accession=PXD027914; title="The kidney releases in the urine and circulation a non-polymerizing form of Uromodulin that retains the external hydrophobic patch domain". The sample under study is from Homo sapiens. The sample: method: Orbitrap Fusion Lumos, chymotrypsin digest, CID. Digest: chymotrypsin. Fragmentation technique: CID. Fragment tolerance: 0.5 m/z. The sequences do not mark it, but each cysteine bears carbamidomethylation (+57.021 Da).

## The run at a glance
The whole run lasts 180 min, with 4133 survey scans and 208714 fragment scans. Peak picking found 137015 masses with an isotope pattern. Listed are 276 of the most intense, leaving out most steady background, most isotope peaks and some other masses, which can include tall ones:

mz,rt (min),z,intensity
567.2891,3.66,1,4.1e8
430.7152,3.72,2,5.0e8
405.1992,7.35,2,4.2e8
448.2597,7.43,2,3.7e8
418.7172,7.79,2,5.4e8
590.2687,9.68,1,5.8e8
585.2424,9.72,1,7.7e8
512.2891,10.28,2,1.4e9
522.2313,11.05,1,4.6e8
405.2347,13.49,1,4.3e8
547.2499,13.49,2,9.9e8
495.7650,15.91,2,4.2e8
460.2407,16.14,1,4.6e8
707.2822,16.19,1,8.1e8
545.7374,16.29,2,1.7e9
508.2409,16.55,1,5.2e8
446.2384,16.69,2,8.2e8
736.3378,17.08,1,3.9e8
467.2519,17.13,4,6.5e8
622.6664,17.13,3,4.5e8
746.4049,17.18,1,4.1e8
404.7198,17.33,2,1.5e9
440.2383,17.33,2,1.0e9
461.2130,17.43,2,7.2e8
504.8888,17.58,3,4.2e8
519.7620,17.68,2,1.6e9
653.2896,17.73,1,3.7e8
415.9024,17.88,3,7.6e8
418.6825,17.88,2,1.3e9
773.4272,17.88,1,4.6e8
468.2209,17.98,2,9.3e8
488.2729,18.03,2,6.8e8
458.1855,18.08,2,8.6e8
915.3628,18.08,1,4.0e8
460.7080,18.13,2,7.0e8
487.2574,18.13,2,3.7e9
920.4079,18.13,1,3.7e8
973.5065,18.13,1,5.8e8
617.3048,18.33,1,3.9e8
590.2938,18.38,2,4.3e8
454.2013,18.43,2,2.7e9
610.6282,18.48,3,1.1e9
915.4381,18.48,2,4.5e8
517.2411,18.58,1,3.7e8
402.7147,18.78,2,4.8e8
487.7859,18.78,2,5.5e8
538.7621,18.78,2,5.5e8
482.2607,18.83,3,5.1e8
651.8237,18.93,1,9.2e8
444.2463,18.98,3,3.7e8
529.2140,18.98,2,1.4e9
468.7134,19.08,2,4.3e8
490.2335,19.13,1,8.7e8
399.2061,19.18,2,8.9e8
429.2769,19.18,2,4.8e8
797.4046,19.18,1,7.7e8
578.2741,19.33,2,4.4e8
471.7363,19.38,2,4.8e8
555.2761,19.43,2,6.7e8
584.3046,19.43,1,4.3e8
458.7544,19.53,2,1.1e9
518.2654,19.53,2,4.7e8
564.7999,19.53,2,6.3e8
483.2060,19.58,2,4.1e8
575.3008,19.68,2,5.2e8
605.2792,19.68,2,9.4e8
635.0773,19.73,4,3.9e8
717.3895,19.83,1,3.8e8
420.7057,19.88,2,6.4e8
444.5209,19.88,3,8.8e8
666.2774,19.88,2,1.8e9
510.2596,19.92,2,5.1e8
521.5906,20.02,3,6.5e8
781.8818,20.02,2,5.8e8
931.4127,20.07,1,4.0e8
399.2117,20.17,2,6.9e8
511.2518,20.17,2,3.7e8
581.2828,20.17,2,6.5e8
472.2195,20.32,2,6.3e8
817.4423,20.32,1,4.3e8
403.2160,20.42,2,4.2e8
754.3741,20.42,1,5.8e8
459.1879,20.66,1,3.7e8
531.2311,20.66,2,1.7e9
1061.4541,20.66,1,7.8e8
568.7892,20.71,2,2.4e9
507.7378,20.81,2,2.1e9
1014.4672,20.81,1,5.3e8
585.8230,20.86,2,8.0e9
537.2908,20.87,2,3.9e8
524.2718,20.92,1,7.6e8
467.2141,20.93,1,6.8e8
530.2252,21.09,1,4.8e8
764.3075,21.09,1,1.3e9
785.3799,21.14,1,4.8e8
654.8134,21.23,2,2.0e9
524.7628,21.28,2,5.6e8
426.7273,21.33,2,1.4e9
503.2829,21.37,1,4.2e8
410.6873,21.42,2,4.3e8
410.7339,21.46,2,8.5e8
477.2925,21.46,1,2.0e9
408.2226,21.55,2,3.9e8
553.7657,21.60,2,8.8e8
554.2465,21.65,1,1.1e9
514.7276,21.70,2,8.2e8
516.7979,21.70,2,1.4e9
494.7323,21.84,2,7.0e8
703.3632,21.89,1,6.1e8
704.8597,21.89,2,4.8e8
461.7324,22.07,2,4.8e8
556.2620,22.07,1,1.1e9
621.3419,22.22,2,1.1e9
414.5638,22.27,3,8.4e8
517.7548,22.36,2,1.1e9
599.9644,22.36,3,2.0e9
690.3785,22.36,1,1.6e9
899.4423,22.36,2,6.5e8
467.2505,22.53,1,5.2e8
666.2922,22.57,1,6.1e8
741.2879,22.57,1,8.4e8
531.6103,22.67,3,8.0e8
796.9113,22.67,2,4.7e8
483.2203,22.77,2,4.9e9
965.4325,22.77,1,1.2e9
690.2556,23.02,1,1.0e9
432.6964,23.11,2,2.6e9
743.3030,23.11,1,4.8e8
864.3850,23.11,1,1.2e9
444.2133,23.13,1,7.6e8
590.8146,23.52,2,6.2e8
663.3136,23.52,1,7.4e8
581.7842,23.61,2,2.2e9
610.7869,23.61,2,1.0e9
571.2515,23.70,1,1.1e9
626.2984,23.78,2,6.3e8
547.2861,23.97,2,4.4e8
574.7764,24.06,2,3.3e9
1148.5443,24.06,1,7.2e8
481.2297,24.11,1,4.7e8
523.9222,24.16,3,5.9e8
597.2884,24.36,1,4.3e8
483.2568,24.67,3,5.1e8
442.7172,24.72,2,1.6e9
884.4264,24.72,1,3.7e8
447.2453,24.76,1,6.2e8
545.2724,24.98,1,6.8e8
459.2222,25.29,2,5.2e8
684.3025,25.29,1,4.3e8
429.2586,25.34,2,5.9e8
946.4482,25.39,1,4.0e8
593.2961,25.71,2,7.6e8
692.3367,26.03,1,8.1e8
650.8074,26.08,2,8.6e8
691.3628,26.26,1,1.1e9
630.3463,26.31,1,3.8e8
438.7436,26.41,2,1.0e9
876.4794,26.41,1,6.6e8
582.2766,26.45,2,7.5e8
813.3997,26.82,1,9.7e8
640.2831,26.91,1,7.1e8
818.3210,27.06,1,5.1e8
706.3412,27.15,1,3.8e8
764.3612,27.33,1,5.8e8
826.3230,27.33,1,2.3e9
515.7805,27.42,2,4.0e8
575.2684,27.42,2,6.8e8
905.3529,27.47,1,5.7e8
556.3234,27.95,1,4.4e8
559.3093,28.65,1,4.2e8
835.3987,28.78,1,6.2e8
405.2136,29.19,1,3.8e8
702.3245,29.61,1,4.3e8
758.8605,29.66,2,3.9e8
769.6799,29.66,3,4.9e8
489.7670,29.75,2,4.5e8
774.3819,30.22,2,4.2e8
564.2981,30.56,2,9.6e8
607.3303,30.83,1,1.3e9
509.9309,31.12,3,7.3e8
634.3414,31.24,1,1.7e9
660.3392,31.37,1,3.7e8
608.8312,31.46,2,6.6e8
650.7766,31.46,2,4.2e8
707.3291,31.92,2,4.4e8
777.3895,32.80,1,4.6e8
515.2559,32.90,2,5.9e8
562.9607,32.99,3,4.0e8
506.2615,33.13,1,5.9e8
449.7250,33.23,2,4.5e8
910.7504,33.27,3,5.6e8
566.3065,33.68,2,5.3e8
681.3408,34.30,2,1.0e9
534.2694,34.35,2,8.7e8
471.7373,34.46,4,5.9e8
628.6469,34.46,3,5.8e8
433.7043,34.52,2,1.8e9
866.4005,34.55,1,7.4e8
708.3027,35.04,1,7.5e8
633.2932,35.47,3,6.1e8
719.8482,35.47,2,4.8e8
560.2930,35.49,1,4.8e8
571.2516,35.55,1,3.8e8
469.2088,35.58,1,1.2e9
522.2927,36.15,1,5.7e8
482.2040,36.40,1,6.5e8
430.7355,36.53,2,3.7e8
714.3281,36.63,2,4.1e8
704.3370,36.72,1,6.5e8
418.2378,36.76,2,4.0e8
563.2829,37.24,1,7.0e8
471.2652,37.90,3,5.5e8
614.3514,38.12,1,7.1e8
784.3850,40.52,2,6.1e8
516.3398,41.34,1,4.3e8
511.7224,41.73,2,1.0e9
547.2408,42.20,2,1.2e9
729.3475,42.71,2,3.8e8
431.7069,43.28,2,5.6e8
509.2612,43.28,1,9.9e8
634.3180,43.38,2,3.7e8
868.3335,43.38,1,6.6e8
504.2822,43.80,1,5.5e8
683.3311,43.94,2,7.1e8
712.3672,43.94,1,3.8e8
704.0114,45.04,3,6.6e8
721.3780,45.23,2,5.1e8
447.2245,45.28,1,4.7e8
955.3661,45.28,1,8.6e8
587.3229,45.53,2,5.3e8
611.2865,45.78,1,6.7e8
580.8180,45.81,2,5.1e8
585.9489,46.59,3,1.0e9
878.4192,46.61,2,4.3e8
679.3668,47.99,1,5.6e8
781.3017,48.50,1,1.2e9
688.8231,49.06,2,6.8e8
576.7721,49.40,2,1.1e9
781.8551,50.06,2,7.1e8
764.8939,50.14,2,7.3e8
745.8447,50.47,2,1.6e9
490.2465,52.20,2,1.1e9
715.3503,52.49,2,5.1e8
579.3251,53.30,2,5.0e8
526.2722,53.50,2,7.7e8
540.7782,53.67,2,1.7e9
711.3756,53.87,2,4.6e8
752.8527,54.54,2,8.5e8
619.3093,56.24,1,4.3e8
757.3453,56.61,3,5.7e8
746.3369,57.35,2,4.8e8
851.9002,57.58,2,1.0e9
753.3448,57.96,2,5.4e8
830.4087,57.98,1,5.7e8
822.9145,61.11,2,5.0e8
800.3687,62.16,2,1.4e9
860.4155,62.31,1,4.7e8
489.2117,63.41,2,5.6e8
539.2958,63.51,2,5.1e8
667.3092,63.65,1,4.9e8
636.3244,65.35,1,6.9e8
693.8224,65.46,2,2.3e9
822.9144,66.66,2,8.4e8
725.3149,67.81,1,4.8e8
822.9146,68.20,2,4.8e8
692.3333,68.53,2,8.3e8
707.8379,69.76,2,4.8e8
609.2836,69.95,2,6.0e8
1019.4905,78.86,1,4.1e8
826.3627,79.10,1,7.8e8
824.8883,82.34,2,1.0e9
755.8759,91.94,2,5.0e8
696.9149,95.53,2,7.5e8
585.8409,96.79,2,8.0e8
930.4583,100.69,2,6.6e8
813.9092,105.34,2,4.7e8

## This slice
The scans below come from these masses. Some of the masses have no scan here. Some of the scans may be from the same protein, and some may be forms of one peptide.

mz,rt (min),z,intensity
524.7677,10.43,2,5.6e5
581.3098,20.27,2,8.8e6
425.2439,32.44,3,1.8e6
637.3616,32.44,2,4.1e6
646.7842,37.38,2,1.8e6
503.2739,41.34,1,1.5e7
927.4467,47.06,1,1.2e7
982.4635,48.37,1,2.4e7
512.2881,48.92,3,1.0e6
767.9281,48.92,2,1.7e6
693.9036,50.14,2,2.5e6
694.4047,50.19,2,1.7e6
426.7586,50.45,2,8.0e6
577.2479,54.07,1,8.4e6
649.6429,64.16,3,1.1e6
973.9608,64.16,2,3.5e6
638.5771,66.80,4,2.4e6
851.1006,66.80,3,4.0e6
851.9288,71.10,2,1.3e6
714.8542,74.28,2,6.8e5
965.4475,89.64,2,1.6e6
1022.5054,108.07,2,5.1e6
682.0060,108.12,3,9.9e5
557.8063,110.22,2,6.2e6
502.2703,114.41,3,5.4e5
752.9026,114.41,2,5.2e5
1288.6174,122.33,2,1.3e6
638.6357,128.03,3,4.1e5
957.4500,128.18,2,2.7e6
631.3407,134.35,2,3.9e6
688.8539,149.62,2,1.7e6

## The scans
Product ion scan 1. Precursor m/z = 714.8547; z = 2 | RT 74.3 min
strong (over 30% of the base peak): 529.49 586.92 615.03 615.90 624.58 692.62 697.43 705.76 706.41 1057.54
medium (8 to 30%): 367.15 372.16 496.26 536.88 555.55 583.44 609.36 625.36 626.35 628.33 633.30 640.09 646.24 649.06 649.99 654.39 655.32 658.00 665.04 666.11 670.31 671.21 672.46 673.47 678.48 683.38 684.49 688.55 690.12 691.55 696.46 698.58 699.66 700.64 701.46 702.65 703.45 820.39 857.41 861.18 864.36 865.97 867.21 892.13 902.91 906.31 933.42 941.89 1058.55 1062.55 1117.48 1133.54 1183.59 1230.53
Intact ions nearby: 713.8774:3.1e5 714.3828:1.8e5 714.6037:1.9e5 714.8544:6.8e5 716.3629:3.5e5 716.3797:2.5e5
Match: SITKAGDFLEANY, probability 99%
From: Complement C3 (C3, P01024)
Identified fragments: parent-H2O^2 at 705.76, y11^2 at 615.03, b12^2 at 624.58, b9 at 933.42, b10 at 1062.55, b11 at 1133.54, y5 at 609.36, b12-NH3 at 1230.53, b8 at 820.39, y4 at 496.26, b7 at 673.47, y3 at 367.15

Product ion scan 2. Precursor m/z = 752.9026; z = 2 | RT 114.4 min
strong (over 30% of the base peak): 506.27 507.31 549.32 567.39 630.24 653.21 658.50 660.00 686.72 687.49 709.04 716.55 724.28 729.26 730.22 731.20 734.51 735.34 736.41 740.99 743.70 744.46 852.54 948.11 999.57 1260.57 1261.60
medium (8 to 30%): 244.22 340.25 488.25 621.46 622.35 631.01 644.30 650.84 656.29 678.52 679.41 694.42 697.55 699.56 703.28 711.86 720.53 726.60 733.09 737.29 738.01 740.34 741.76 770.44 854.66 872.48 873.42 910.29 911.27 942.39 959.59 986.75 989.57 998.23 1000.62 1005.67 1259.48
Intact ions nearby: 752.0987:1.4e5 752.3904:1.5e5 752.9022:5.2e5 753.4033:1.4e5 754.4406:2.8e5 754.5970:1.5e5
Match: KDFDFVPPVVRW, probability 90%
From: Complement C3 (C3, P01024)
Identified fragments: parent-H2O^2 at 743.70, y8 at 999.57, y7 at 852.54, b4 at 506.27, b5 at 653.21, b11^2 at 650.84, b2 at 244.22, y8 M+1 at 1000.62, y5 at 656.29, b4-H2O at 488.25

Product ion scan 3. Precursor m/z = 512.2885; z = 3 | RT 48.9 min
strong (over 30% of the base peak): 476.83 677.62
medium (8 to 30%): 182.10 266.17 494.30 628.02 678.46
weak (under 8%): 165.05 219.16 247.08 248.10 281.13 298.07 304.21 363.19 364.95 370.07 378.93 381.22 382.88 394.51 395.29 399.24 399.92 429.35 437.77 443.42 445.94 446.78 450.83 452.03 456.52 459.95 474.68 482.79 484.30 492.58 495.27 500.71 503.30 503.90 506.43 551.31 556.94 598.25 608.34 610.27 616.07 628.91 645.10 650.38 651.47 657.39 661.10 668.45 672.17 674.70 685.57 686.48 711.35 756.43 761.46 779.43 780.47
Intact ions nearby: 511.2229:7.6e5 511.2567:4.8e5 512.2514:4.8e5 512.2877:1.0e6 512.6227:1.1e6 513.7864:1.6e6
Match: KTGLQEVEVKAAVY, probability 99%
From: Complement C3 (C3, P01024)
Identified fragments: b13^2 at 677.62, b12^2 at 628.02, y1 at 182.10, y7 at 779.43, b7^2 at 378.93, b8^2 at 443.42, y6 at 650.38, y7 M+1 at 780.47, y5 at 551.31, b6 at 657.39, y2 at 281.13, b10^2 at 556.94, y6 M+1 at 651.47

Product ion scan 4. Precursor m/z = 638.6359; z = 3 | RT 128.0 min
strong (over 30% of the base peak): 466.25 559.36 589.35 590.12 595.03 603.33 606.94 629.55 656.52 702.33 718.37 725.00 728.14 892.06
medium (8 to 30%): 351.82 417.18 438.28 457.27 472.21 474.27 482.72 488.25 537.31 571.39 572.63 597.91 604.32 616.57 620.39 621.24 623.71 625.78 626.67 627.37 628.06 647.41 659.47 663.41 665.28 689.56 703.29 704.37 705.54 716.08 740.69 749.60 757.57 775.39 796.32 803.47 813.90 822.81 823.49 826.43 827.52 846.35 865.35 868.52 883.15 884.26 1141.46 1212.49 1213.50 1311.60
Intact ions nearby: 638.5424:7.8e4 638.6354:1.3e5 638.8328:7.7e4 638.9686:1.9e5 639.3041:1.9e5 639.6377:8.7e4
Match: [Gln->pyro-Glu]-QGTPVAQMTEDAVDAERL, probability 99%
From: Complement C3 (C3, P01024)
Identified fragments: y5 at 603.33, b17^2 at 892.06, b12^2 at 606.94, y13^2 at 725.00, b13^2 at 656.52, b5 at 466.25, y6 at 702.33, b15^2 at 749.60, y4 at 488.25, b6 at 537.31, y12^2 at 689.56, y3 at 417.18, b12 at 1212.49, y5 M+1 at 604.32, b11^2 at 571.39, y11^2 at 625.78, b8 at 796.32, y15^2 at 822.81, b16^2 or y15-H2O^2 at 813.90, b12-H2O^2 at 597.91, b11 at 1141.46, b12 M+1 at 1213.50, y6^2 at 351.82, b7 at 665.28, b13-H2O^2 or b7-H2O at 647.41, y6 M+1 at 703.29, b13 at 1311.60

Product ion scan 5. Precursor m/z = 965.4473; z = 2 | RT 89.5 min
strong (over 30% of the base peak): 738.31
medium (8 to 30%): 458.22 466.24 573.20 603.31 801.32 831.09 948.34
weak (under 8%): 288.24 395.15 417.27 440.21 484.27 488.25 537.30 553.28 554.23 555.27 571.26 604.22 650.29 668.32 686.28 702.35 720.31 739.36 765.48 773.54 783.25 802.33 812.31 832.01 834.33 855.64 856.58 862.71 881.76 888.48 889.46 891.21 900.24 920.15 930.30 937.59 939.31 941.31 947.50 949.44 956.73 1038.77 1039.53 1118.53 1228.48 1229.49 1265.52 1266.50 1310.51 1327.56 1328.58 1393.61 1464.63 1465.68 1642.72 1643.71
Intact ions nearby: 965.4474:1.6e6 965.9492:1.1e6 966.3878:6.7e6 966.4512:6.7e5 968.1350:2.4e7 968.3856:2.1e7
Relative to scan 4, this peptide measures about 15.99 Da heavier. Recurring here: that scan's b5, b6, y3, y4, y5 and y6. Shifted by that mass, divided by the ion's charge: that scan's b8 to 812.31, b12 to 1228.48, b13 to 1327.56, y15^2 to 831.09.
Match: [Gln->pyro-Glu]-QGTPVAQM[Oxidation]TEDAVDAERL, probability 99%
From: Complement C3 (C3, P01024)
Identified fragments: y5 at 603.31, y15^2 at 831.09, b5 at 466.24, b13 at 1327.56, b13 M+1 at 1328.58, y5 M+1 at 604.22, y13 at 1464.63, b12 at 1228.48, y13 M+1 at 1465.68, y8 at 888.48, y6 at 702.35, b6 at 537.30, y2 at 288.24, b12 M+1 at 1229.49, y4 at 488.25, y8 M+1 at 889.46, b8 at 812.31, y3 at 417.27

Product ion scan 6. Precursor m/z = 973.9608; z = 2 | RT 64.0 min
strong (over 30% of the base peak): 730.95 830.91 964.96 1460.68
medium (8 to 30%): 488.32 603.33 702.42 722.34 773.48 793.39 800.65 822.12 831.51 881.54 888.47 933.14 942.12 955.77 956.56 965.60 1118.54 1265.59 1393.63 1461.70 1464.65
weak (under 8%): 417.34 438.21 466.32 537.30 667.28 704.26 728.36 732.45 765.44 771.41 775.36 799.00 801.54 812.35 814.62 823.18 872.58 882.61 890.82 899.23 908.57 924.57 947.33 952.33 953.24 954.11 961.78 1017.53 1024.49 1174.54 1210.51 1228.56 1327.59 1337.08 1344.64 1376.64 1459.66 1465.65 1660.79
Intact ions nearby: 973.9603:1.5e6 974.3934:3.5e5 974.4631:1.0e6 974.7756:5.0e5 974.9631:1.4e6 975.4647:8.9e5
Compared with scan 5, this peptide measures about 17.03 Da heavier. Shared peaks include scan 5's y3, y4, y5, y6, y8, y13 and y15^2. Moved by the same mass: that scan's b13 to 1344.64.
Match: QGTPVAQM[Oxidation]TEDAVDAERL, probability 99%
From: Complement C3 (C3, P01024)
Identified fragments: y15^2 at 830.91, parent-H2O^2 at 964.96, y13 at 1464.65, y5 at 603.33, y7 at 773.48, y11 at 1265.59, y8 at 888.47, y16^2 at 881.54, y4 at 488.32, y10 at 1118.54, y12 at 1393.63, y6 at 702.42, y15-H2O^2 at 822.12, b5-NH3 at 466.32, y15 at 1660.79, y9 at 1017.53, b12-NH3 at 1228.56, b8-NH3 at 812.35, y13 M+1 at 1465.65, b13-NH3 at 1327.59, b6-NH3 at 537.30, y12-NH3 at 1376.64, b13 at 1344.64, b11 at 1174.54, y3 at 417.34, b14 at 1459.66

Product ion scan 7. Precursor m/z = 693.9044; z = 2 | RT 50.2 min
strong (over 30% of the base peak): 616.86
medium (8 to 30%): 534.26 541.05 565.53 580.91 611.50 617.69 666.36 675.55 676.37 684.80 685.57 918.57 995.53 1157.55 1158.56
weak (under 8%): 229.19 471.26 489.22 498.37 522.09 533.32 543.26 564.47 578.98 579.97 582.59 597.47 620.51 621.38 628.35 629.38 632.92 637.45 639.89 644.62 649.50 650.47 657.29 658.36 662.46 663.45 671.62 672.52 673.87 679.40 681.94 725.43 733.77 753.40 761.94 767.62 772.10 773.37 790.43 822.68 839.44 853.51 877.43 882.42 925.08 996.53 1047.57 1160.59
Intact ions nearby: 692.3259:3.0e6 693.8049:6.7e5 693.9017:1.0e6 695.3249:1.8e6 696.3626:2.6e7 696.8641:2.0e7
Match: LILEKQKPDGVF, probability 99%
From: Complement C3 (C3, P01024)
Identified fragments: parent-H2O^2 at 684.80, y10^2 at 580.91, b11^2 at 611.50, y5 at 534.26, y8 at 918.57, b7 at 853.51, b6 at 725.43, y10 at 1160.59, y6 at 662.46, y7-NH3 at 773.37, b5 at 597.47, y7 at 790.43

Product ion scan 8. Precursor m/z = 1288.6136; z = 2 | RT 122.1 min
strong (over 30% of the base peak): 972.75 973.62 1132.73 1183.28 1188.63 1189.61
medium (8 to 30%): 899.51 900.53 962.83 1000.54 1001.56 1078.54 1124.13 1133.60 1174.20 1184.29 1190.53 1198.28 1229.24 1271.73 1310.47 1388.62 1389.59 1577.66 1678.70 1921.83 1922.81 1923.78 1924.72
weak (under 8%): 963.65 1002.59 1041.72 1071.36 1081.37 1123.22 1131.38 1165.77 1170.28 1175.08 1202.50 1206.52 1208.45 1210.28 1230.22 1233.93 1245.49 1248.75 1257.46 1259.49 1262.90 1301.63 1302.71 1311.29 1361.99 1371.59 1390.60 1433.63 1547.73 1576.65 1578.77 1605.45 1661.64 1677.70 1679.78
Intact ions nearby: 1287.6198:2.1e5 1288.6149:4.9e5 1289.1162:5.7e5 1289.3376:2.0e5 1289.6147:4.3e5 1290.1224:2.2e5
Match: IVTPSGCGEQN[Deamidated]MIGMTPTVIAVHY, probability 70%
From: Complement C3 (C3, P01024), if the peptide is right
Identified fragments: y11 at 1188.63, y8 at 899.51, y9 at 1000.54, b13 at 1388.62, b23^2 at 1198.28, y14 at 1547.73, b15 at 1576.65, y12 at 1301.63, b16 at 1677.70, b12-H2O at 1257.46, b13-NH3 at 1371.59

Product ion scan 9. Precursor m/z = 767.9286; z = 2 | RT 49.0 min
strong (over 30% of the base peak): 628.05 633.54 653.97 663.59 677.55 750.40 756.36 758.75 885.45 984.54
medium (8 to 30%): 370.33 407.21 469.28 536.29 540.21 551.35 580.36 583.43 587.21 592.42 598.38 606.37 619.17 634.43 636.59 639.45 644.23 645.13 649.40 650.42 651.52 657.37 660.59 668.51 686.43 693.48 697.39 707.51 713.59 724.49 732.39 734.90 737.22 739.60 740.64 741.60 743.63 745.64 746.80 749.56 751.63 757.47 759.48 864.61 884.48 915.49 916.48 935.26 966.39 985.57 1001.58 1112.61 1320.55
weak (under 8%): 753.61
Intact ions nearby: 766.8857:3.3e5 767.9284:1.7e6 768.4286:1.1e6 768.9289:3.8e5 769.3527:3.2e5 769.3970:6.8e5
The same neutral mass as scan 3, at another charge and at about the same time. Shared peaks include scan 3's b6, b12^2, b13^2 and y5.
Match: KTGLQEVEVKAAVY, probability 99%
From: Complement C3 (C3, P01024)
Identified fragments: b13^2 at 677.55, b9 at 984.54, parent-H2O^2 at 758.75, b7 at 756.36, b12^2 at 628.05, b8 at 885.45, b10 at 1112.61, b6 at 657.37, b9 M+1 at 985.57, y5 at 551.35, b7 M+1 at 757.47, b6-H2O at 639.45

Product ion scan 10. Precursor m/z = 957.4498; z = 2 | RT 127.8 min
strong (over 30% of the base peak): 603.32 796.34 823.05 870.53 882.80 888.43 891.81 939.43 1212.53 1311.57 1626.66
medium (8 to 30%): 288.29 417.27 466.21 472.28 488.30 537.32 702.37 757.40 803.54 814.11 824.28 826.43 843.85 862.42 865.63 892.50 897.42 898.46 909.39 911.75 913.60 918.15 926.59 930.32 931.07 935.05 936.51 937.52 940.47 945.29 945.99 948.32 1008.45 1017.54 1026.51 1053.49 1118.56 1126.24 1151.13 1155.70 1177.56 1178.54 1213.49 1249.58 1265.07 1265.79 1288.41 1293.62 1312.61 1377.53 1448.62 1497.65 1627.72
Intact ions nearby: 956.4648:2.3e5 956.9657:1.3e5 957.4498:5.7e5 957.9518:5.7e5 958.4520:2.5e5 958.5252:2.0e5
Same neutral mass as scan 4, in a different charge state and at about the same time. The peaks in common include scan 4's b12, b13, b17^2, y3, y4, y5, y6 and y15^2.
Match: [Gln->pyro-Glu]-QGTPVAQMTEDAVDAERL, probability 99%
From: Complement C3 (C3, P01024)
Identified fragments: b13 at 1311.57, y5 at 603.32, b16 at 1626.66, y15^2 at 823.05, b17^2 at 891.81, y8 at 888.43, b12 at 1212.53, b8 at 796.34, y10 at 1118.56, b13 M+1 at 1312.61, y11 at 1249.58, b10-H2O at 1008.45, y13 at 1448.62, y2 at 288.29, b15 at 1497.65, b9 at 897.42, y6 at 702.37, y4 at 488.30, b5 at 466.21, y9 at 1017.54, b12 M+1 at 1213.49, parent-H2O^2 at 948.32, b13-H2O at 1293.62, b6 at 537.32, b10 at 1026.51, y3 at 417.27, y12 at 1377.53

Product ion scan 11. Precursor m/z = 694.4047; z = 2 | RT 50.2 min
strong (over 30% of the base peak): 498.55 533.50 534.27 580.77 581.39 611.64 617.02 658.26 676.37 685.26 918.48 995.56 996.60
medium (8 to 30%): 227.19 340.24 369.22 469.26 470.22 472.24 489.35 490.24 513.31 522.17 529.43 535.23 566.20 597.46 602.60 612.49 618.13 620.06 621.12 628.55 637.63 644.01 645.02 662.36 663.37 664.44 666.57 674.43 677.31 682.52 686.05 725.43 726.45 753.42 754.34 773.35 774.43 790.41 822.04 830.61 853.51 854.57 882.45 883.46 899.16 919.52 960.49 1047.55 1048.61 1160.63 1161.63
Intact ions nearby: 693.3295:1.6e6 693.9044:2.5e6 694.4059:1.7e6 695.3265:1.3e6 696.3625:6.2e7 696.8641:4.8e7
Match: LILEKQKPDGVF at M+1, probability 99%
From: Complement C3 (C3, P01024)
Identified fragments: parent-H2O^2 at 685.26, y10^2 at 580.77, y5 at 534.27, b9^2 at 533.50, b11^2 at 611.64, y8 at 918.48, b7 at 853.51, y6 at 662.36, b6 at 725.43, y8 M+1 at 919.52, y10 at 1160.63, y7-NH3 at 773.35, b5 at 597.46, b4 at 469.26, y9 at 1047.55, b2 at 227.19, b6 M+1 at 726.45, y7 at 790.41, y6 M+1 at 663.37, y5 M+1 at 535.23, b3 at 340.24

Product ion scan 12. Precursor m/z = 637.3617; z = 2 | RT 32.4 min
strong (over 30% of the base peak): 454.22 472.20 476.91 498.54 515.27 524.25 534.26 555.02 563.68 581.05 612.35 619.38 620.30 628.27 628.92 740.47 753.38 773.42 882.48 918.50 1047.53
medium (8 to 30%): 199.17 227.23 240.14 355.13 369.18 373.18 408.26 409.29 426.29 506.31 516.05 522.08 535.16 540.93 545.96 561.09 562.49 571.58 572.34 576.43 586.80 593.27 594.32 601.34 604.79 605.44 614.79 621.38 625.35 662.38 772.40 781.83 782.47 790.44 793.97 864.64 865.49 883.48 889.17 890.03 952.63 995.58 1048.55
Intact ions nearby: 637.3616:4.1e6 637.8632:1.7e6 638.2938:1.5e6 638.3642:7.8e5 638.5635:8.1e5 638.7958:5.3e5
Relative to scan 7, this peptide measures about 113.09 Da lighter. Shared peaks include that scan's y5, y6, y7, y8 and y10^2. Moved by the same mass, divided by the ion's charge: scan 7's b6 to 612.35 (b5 here), b7 to 740.47 (b6 here), b11^2 to 555.02 (b10^2 here), y10 to 1047.53 (y9 here).
Match: ILEKQKPDGVF, probability 99%
From: Complement C3 (C3, P01024)
Identified fragments: parent-H2O^2 at 628.27, b10^2 at 555.02, y10^2 at 581.05, y5 at 534.26, y9 at 1047.53, b8^2 at 476.91, b6 at 740.47, y9^2 at 524.25, b5 at 612.35, y8 at 918.50, y6 at 662.38, y7 at 790.44, b8 at 952.63, b2 at 227.23, a2 at 199.17, b5-H2O at 594.32, y7-H2O at 772.40, y9 M+1 at 1048.55, y5 M+1 at 535.16

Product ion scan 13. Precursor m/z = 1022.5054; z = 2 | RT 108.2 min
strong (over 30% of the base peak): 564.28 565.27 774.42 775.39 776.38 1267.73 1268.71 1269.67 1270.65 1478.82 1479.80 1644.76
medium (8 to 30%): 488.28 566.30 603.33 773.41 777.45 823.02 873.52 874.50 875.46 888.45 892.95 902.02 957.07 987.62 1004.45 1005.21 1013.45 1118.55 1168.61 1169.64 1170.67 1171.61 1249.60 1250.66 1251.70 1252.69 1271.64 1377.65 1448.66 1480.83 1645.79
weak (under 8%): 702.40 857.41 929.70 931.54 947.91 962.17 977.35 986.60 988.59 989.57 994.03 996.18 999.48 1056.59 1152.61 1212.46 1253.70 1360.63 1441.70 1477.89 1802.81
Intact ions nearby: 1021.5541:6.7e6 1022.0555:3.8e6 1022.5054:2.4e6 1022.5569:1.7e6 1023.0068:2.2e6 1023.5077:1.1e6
Compared with scan 6, the neutral mass is about 97.09 Da heavier. Recurring here: that scan's y4, y5, y6, y7, y8 and y10. Shifted by that mass: that scan's b11 to 1271.64 (b12 here), b13 to 1441.70 (b14 here).
Match: LQGTPVAQMTEDAVDAERL, probability 99%
From: Complement C3 (C3, P01024)
Identified fragments: y14^2 at 774.42, y15 at 1644.76, y16^2 at 873.52, y13 at 1448.66, y11 at 1249.60, y15^2 at 823.02, y10 at 1118.55, y5 at 603.33, y12 at 1377.65, b18^2 or y18-H2O^2 at 957.07, y7 at 773.41, parent-H2O^2 at 1013.45, y11 M+1 at 1250.66, b12 at 1271.64, y15 M+1 at 1645.79, y17^2 at 902.02, y4 at 488.28, y17-H2O^2 at 892.95, y8 at 888.45, y6 at 702.40, y17 at 1802.81, y9-H2O at 999.48, y12-NH3 at 1360.63, b14 at 1441.70

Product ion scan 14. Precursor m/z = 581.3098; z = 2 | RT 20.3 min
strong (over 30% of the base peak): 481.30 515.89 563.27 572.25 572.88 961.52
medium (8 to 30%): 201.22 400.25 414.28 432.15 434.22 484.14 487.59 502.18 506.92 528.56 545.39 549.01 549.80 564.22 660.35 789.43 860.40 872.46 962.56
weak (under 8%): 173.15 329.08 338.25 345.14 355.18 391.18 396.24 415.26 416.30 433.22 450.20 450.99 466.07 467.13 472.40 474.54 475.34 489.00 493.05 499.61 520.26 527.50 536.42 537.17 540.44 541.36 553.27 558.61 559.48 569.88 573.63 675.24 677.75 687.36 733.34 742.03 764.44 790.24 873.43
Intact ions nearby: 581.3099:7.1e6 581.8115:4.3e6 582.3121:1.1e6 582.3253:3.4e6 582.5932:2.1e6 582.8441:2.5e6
Match: TVTAEGKGQGTL, probability 99%
From: Complement C3 (C3, P01024)
Identified fragments: parent-H2O^2 at 572.25, y10 at 961.52, y10^2 at 481.30, b11^2 at 515.89, y7 at 660.35, b5 at 502.18, y4-H2O at 400.25, y9 at 860.40, b9 at 872.46, y8 at 789.43, y10 M+1 at 962.56, b5-H2O at 484.14, b2 at 201.22, y8 M+1 at 790.24, b7 at 687.36, b9 M+1 at 873.43, y5 at 475.34, a4 at 345.14, a2 at 173.15, b4-H2O at 355.18

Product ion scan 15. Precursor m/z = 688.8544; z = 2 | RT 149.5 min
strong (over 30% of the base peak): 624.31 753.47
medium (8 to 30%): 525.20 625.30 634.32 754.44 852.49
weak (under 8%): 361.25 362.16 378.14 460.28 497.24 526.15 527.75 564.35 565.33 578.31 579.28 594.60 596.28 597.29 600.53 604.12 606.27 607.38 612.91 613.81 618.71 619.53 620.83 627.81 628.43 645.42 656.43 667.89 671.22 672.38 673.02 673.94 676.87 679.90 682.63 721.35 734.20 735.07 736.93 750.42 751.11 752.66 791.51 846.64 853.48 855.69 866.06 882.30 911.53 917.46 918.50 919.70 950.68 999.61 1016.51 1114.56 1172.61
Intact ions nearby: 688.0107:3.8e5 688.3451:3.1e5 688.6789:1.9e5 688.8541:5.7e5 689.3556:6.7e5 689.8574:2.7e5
Compared with scan 2, the neutral mass is about 128.10 Da lighter. The peaks in common include that scan's y7. Moved by the same mass: scan 2's b4 to 378.14 (b3 here), b5 to 525.20 (b4 here).
Match: DFDFVPPVVRW, probability 99%
From: Complement C3 (C3, P01024)
Identified fragments: y6 at 753.47, b5 at 624.31, y6 M+1 at 754.44, b5 M+1 at 625.30, y7 at 852.49, b4 at 525.20, a5 at 596.28, b9 at 1016.51, b5-H2O at 606.27, b3 at 378.14, b8 at 917.46, parent-H2O^2 at 679.90, y2 at 361.25, y7 M+1 at 853.48, y3 at 460.28, b5-H2O M+1 at 607.38, b4 M+1 at 526.15, b8 M+1 at 918.50

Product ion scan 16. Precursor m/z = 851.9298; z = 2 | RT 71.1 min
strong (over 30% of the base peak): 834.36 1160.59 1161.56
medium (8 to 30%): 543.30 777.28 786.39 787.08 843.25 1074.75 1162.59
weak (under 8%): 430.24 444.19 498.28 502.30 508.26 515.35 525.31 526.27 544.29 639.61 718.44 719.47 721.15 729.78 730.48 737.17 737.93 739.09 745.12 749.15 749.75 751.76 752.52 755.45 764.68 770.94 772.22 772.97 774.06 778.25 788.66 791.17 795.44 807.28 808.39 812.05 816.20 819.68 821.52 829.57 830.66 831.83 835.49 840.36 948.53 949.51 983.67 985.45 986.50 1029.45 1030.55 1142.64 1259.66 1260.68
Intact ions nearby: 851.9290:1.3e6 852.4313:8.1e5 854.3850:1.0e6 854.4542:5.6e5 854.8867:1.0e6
Match: LSDQVPDTESETRIL, probability 99%
From: Complement C3 (C3, P01024)
Identified fragments: y10 at 1160.59, y10 M+1 at 1161.56, b5 at 543.30, b14^2 or y14-H2O^2 at 786.39, parent-H2O^2 at 843.25, b5-NH3 at 526.27, y6 at 718.44, b5 M+1 at 544.29, b5-H2O at 525.31, y8 at 948.53, y11 at 1259.66, a5 at 515.35, y4 at 502.30, b4 at 444.19, y11 M+1 at 1260.68, y10-H2O at 1142.64, y8 M+1 at 949.51, b7 at 755.45, y6 M+1 at 719.47, b9 at 985.45

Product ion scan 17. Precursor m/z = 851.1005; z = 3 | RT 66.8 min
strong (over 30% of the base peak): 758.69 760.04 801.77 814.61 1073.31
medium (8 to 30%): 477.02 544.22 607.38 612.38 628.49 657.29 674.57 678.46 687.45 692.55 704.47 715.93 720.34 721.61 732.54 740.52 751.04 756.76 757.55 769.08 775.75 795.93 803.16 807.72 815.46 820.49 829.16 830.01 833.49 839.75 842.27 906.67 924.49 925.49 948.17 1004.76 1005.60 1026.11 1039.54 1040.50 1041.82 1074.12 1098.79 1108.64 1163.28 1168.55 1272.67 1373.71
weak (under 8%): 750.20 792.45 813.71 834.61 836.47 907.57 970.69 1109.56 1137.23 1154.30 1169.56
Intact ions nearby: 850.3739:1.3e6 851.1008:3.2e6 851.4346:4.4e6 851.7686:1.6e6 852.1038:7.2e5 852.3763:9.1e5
Relative to scan 12, this peptide measures about 1277.57 Da heavier. Shared peaks include scan 12's b5, b6 and b8^2. Shifted by that mass, divided by the ion's charge: that scan's y9^2 to 1163.28 (y20^2 here).
Match: ILEKQKPDGVFQEDAPVIHQEM, probability 99%
From: Complement C3 (C3, P01024)
Identified fragments: b21^3 at 801.77, b14^2 at 814.61, b20^3 at 758.69, b19^2 at 1073.31, y8 at 924.49, b18^2 at 1004.76, y4 at 544.22, y9 at 1039.54, y20^2 at 1163.28, b17^2 at 948.17, y16^2 at 906.67, y10 at 1168.55, b12^2 at 692.55, y8 M+1 at 925.49, y5 at 657.29, b10 at 1108.64, b8^2 at 477.02, b6 at 740.52, y19^2 at 1098.79, y9 M+1 at 1040.50, b11^2 at 628.49, b7-NH3 at 820.49, b5 at 612.38, y17^2 at 970.69, y20-H2O^2 at 1154.30, b20^2 at 1137.23, y10 M+1 at 1169.56, y21^3 at 813.71, y7-NH3 at 836.47, b10 M+1 at 1109.56

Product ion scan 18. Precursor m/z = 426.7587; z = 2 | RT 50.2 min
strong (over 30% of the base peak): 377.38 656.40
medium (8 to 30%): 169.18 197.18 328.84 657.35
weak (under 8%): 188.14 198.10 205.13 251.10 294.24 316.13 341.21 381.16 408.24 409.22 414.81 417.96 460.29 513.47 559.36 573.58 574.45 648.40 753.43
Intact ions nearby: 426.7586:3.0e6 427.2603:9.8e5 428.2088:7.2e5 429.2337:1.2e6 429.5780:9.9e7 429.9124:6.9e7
Match: VPPVVRW, probability 99%
From: Complement C3 (C3, P01024)
Identified fragments: y5 at 656.40, y6^2 at 377.38, b2 at 197.18, y5 M+1 at 657.35, y5^2 at 328.84, a2 at 169.18, parent-H2O^2 at 417.96, b6 at 648.40, y3 at 460.29, y1 at 205.13

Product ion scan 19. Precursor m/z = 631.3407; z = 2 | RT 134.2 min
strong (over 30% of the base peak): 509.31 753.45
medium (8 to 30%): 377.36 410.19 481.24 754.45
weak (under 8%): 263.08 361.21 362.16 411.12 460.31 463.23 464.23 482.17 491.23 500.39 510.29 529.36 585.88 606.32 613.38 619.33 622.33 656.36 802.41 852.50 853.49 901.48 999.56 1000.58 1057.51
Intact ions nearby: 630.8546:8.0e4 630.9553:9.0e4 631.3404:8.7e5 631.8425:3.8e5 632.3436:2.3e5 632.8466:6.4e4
Relative to scan 15, the neutral mass is about 115.03 Da lighter. Shared peaks include scan 15's y2, y3, y6 and y7. Moved by the same mass: scan 15's b3 to 263.08 (b2 here), b4 to 410.19 (b3 here), b5 to 509.31 (b4 here), b8 to 802.41 (b7 here), b9 to 901.48 (b8 here).
Match: FDFVPPVVRW, probability 99%
From: Complement C3 (C3, P01024)
Identified fragments: y6 at 753.45, b4 at 509.31, y6 M+1 at 754.45, a4 at 481.24, b3 at 410.19, y6^2 at 377.36, b4 M+1 at 510.29, parent-H2O^2 at 622.33, y7 at 852.50, b3 M+1 at 411.12, b8 at 901.48, y2 at 361.21, y8 at 999.56, y8^2 at 500.39, y5 at 656.36, b2 at 263.08, y7 M+1 at 853.49, y3 at 460.31, b4-H2O at 491.23, b5 at 606.32, b7 at 802.41, y8 M+1 at 1000.58

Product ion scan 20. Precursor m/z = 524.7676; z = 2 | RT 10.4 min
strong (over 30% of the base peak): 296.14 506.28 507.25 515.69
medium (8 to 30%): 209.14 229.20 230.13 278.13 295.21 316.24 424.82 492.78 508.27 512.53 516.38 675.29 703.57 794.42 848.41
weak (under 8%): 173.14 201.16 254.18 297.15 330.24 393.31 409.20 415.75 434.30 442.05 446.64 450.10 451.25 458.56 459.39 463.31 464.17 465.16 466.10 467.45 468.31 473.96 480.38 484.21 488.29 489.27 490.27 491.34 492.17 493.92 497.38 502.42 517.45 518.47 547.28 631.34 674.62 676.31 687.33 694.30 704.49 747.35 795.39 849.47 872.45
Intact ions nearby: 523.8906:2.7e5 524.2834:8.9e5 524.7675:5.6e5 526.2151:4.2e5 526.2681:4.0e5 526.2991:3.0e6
Relative to scan 14, the neutral mass is about 113.08 Da lighter. Recurring here: scan 14's b2, b5, b7 and b9. Shifted by that mass, divided by the ion's charge: scan 14's y7 to 547.28 (y6 here), y9 to 747.35 (y8 here), y10 to 848.41 (y9 here), y10^2 to 424.82 (y9^2 here).
Match: TVTAEGKGQGT, probability 99%
From: Complement C3 (C3, P01024)
Identified fragments: parent-H2O^2 at 515.69, y9 at 848.41, y9^2 at 424.82, b5 at 502.42, y6 at 547.28, b2 at 201.16, b9 at 872.45, a2 at 173.14, y9 M+1 at 849.47, y8 at 747.35, b5-H2O at 484.21, b7 at 687.33

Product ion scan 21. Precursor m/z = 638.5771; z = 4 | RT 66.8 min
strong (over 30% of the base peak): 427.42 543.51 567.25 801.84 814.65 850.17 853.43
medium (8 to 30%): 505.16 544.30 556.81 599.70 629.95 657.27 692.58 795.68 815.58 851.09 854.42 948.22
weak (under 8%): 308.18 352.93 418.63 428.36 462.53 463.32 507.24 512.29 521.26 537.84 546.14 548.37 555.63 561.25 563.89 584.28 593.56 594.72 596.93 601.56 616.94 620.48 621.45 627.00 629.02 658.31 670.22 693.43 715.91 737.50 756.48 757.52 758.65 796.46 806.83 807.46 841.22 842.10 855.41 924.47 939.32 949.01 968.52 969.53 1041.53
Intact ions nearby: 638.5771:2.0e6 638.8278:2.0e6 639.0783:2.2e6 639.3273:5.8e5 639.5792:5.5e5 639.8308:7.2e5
Same neutral mass as scan 17, at another charge and at about the same time. Shared peaks include scan 17's b12^2, b14^2, b17^2, b21^3, y5 and y8.
Match: ILEKQKPDGVFQEDAPVIHQEM, probability 90%
From: Complement C3 (C3, P01024)
Identified fragments: b15^2 at 850.17, b21^3 at 801.84, y7^2 at 427.42, b14^2 at 814.65, b15^3 at 567.25, y7 at 853.43, b14^3 at 543.51, y7 M+1 at 854.42, b12^2 at 692.58, b17^2 at 948.22, y5 at 657.27, b13^3 or b9^2 at 505.16, b16^3 at 599.70, y6 at 756.48, y5 M+1 at 658.31, y8 at 924.47

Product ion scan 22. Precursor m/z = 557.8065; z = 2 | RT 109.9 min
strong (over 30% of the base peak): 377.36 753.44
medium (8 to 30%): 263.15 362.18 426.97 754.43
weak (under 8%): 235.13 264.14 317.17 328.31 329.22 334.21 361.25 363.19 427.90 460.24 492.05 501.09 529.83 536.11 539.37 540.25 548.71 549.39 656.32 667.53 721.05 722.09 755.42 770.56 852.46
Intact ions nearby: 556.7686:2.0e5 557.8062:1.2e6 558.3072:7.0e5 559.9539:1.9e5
Against scan 19, the neutral mass is about 147.07 Da lighter. Shared peaks include scan 19's y2, y3, y5, y6, y6^2 and y7. Shifted by that mass, divided by the ion's charge: that scan's b3 to 263.15 (b2 here), b4 to 362.18 (b3 here), b8 to 754.43 (b7 here), y8^2 to 426.97 (y7^2 here).
Match: DFVPPVVRW, probability 99%
From: Complement C3 (C3, P01024)
Identified fragments: y6^2 at 377.36, y6 at 753.44, b3 at 362.18, b2 at 263.15, b7 at 754.43, y7^2 at 426.97, a2 at 235.13, y7 at 852.46, b3 M+1 at 363.19, y5 at 656.32, y2 at 361.25, a3 at 334.21, y3 at 460.24, b7 M+1 at 755.42

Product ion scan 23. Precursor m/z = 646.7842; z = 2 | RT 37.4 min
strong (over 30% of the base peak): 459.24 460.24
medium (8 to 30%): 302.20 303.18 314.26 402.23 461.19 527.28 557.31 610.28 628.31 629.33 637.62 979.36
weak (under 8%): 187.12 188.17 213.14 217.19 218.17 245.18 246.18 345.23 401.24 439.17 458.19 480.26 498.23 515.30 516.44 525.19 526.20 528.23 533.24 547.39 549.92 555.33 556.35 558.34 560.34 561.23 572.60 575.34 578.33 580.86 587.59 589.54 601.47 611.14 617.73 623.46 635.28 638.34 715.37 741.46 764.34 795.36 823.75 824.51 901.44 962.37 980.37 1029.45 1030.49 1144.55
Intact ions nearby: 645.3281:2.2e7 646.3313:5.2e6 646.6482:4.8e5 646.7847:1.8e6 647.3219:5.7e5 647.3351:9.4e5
Match: IVTPSGCGEQNM, probability 90%
From: Complement C3 (C3, P01024)
Identified fragments: y9 at 979.36, a6 at 527.28, parent-H2O^2 at 637.62, b3 at 314.26, y9 M+1 at 980.37, b10 at 1029.45, b9 at 901.44, b7 at 715.37, b5 at 498.23, b2 at 213.14, y7 at 795.36, y5 at 578.33, b10 M+1 at 1030.49, b6 at 555.33, b5-H2O at 480.26, y9-NH3 at 962.37

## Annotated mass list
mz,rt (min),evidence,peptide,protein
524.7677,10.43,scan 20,TVTAEGKGQGT,C3
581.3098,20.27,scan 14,TVTAEGKGQGTL,C3
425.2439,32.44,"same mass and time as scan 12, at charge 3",ILEKQKPDGVF,C3
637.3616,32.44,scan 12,ILEKQKPDGVF,C3
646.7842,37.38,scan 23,IVTPSGCGEQNM,C3
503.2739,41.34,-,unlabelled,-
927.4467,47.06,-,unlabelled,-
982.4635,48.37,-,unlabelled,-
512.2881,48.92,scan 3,KTGLQEVEVKAAVY,C3
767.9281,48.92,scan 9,KTGLQEVEVKAAVY,C3
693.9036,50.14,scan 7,LILEKQKPDGVF,C3
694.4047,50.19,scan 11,LILEKQKPDGVF at M+1,C3
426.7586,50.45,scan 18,VPPVVRW,C3
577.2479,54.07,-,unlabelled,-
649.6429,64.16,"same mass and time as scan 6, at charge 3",QGTPVAQM[Oxidation]TEDAVDAERL,C3
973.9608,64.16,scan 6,QGTPVAQM[Oxidation]TEDAVDAERL,C3
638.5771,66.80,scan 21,ILEKQKPDGVFQEDAPVIHQEM,C3
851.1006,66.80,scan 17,ILEKQKPDGVFQEDAPVIHQEM,C3
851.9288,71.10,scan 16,LSDQVPDTESETRIL,C3
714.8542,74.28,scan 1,SITKAGDFLEANY,C3
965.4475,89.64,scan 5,[Gln->pyro-Glu]-QGTPVAQM[Oxidation]TEDAVDAERL,C3
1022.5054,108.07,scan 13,LQGTPVAQMTEDAVDAERL,C3
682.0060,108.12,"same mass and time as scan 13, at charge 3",LQGTPVAQMTEDAVDAERL,C3
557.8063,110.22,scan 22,DFVPPVVRW,C3
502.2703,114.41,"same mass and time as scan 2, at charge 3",KDFDFVPPVVRW,C3
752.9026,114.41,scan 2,KDFDFVPPVVRW,C3
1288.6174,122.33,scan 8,IVTPSGCGEQN[Deamidated]MIGMTPTVIAVHY (uncertain),"C3, if the peptide is right"
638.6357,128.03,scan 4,[Gln->pyro-Glu]-QGTPVAQMTEDAVDAERL,C3
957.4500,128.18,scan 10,[Gln->pyro-Glu]-QGTPVAQMTEDAVDAERL,C3
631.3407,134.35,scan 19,FDFVPPVVRW,C3
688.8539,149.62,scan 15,DFDFVPPVVRW,C3

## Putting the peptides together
- Scans 1, 2, 3, 4, 5, 6, 7, 9, 10, 11, 12, 13, 14, 15, 16, 17, 18, 19, 20, 21, 22 and 23: 16 peptides of Complement C3 (C3, P01024). These scans cover residues 904-917, 967-1000, 1004-1015, 1107-1129, 1168-1180, 1244-1255 and 1331-1342 of its 1663 residues. Scan 8 may belong here too.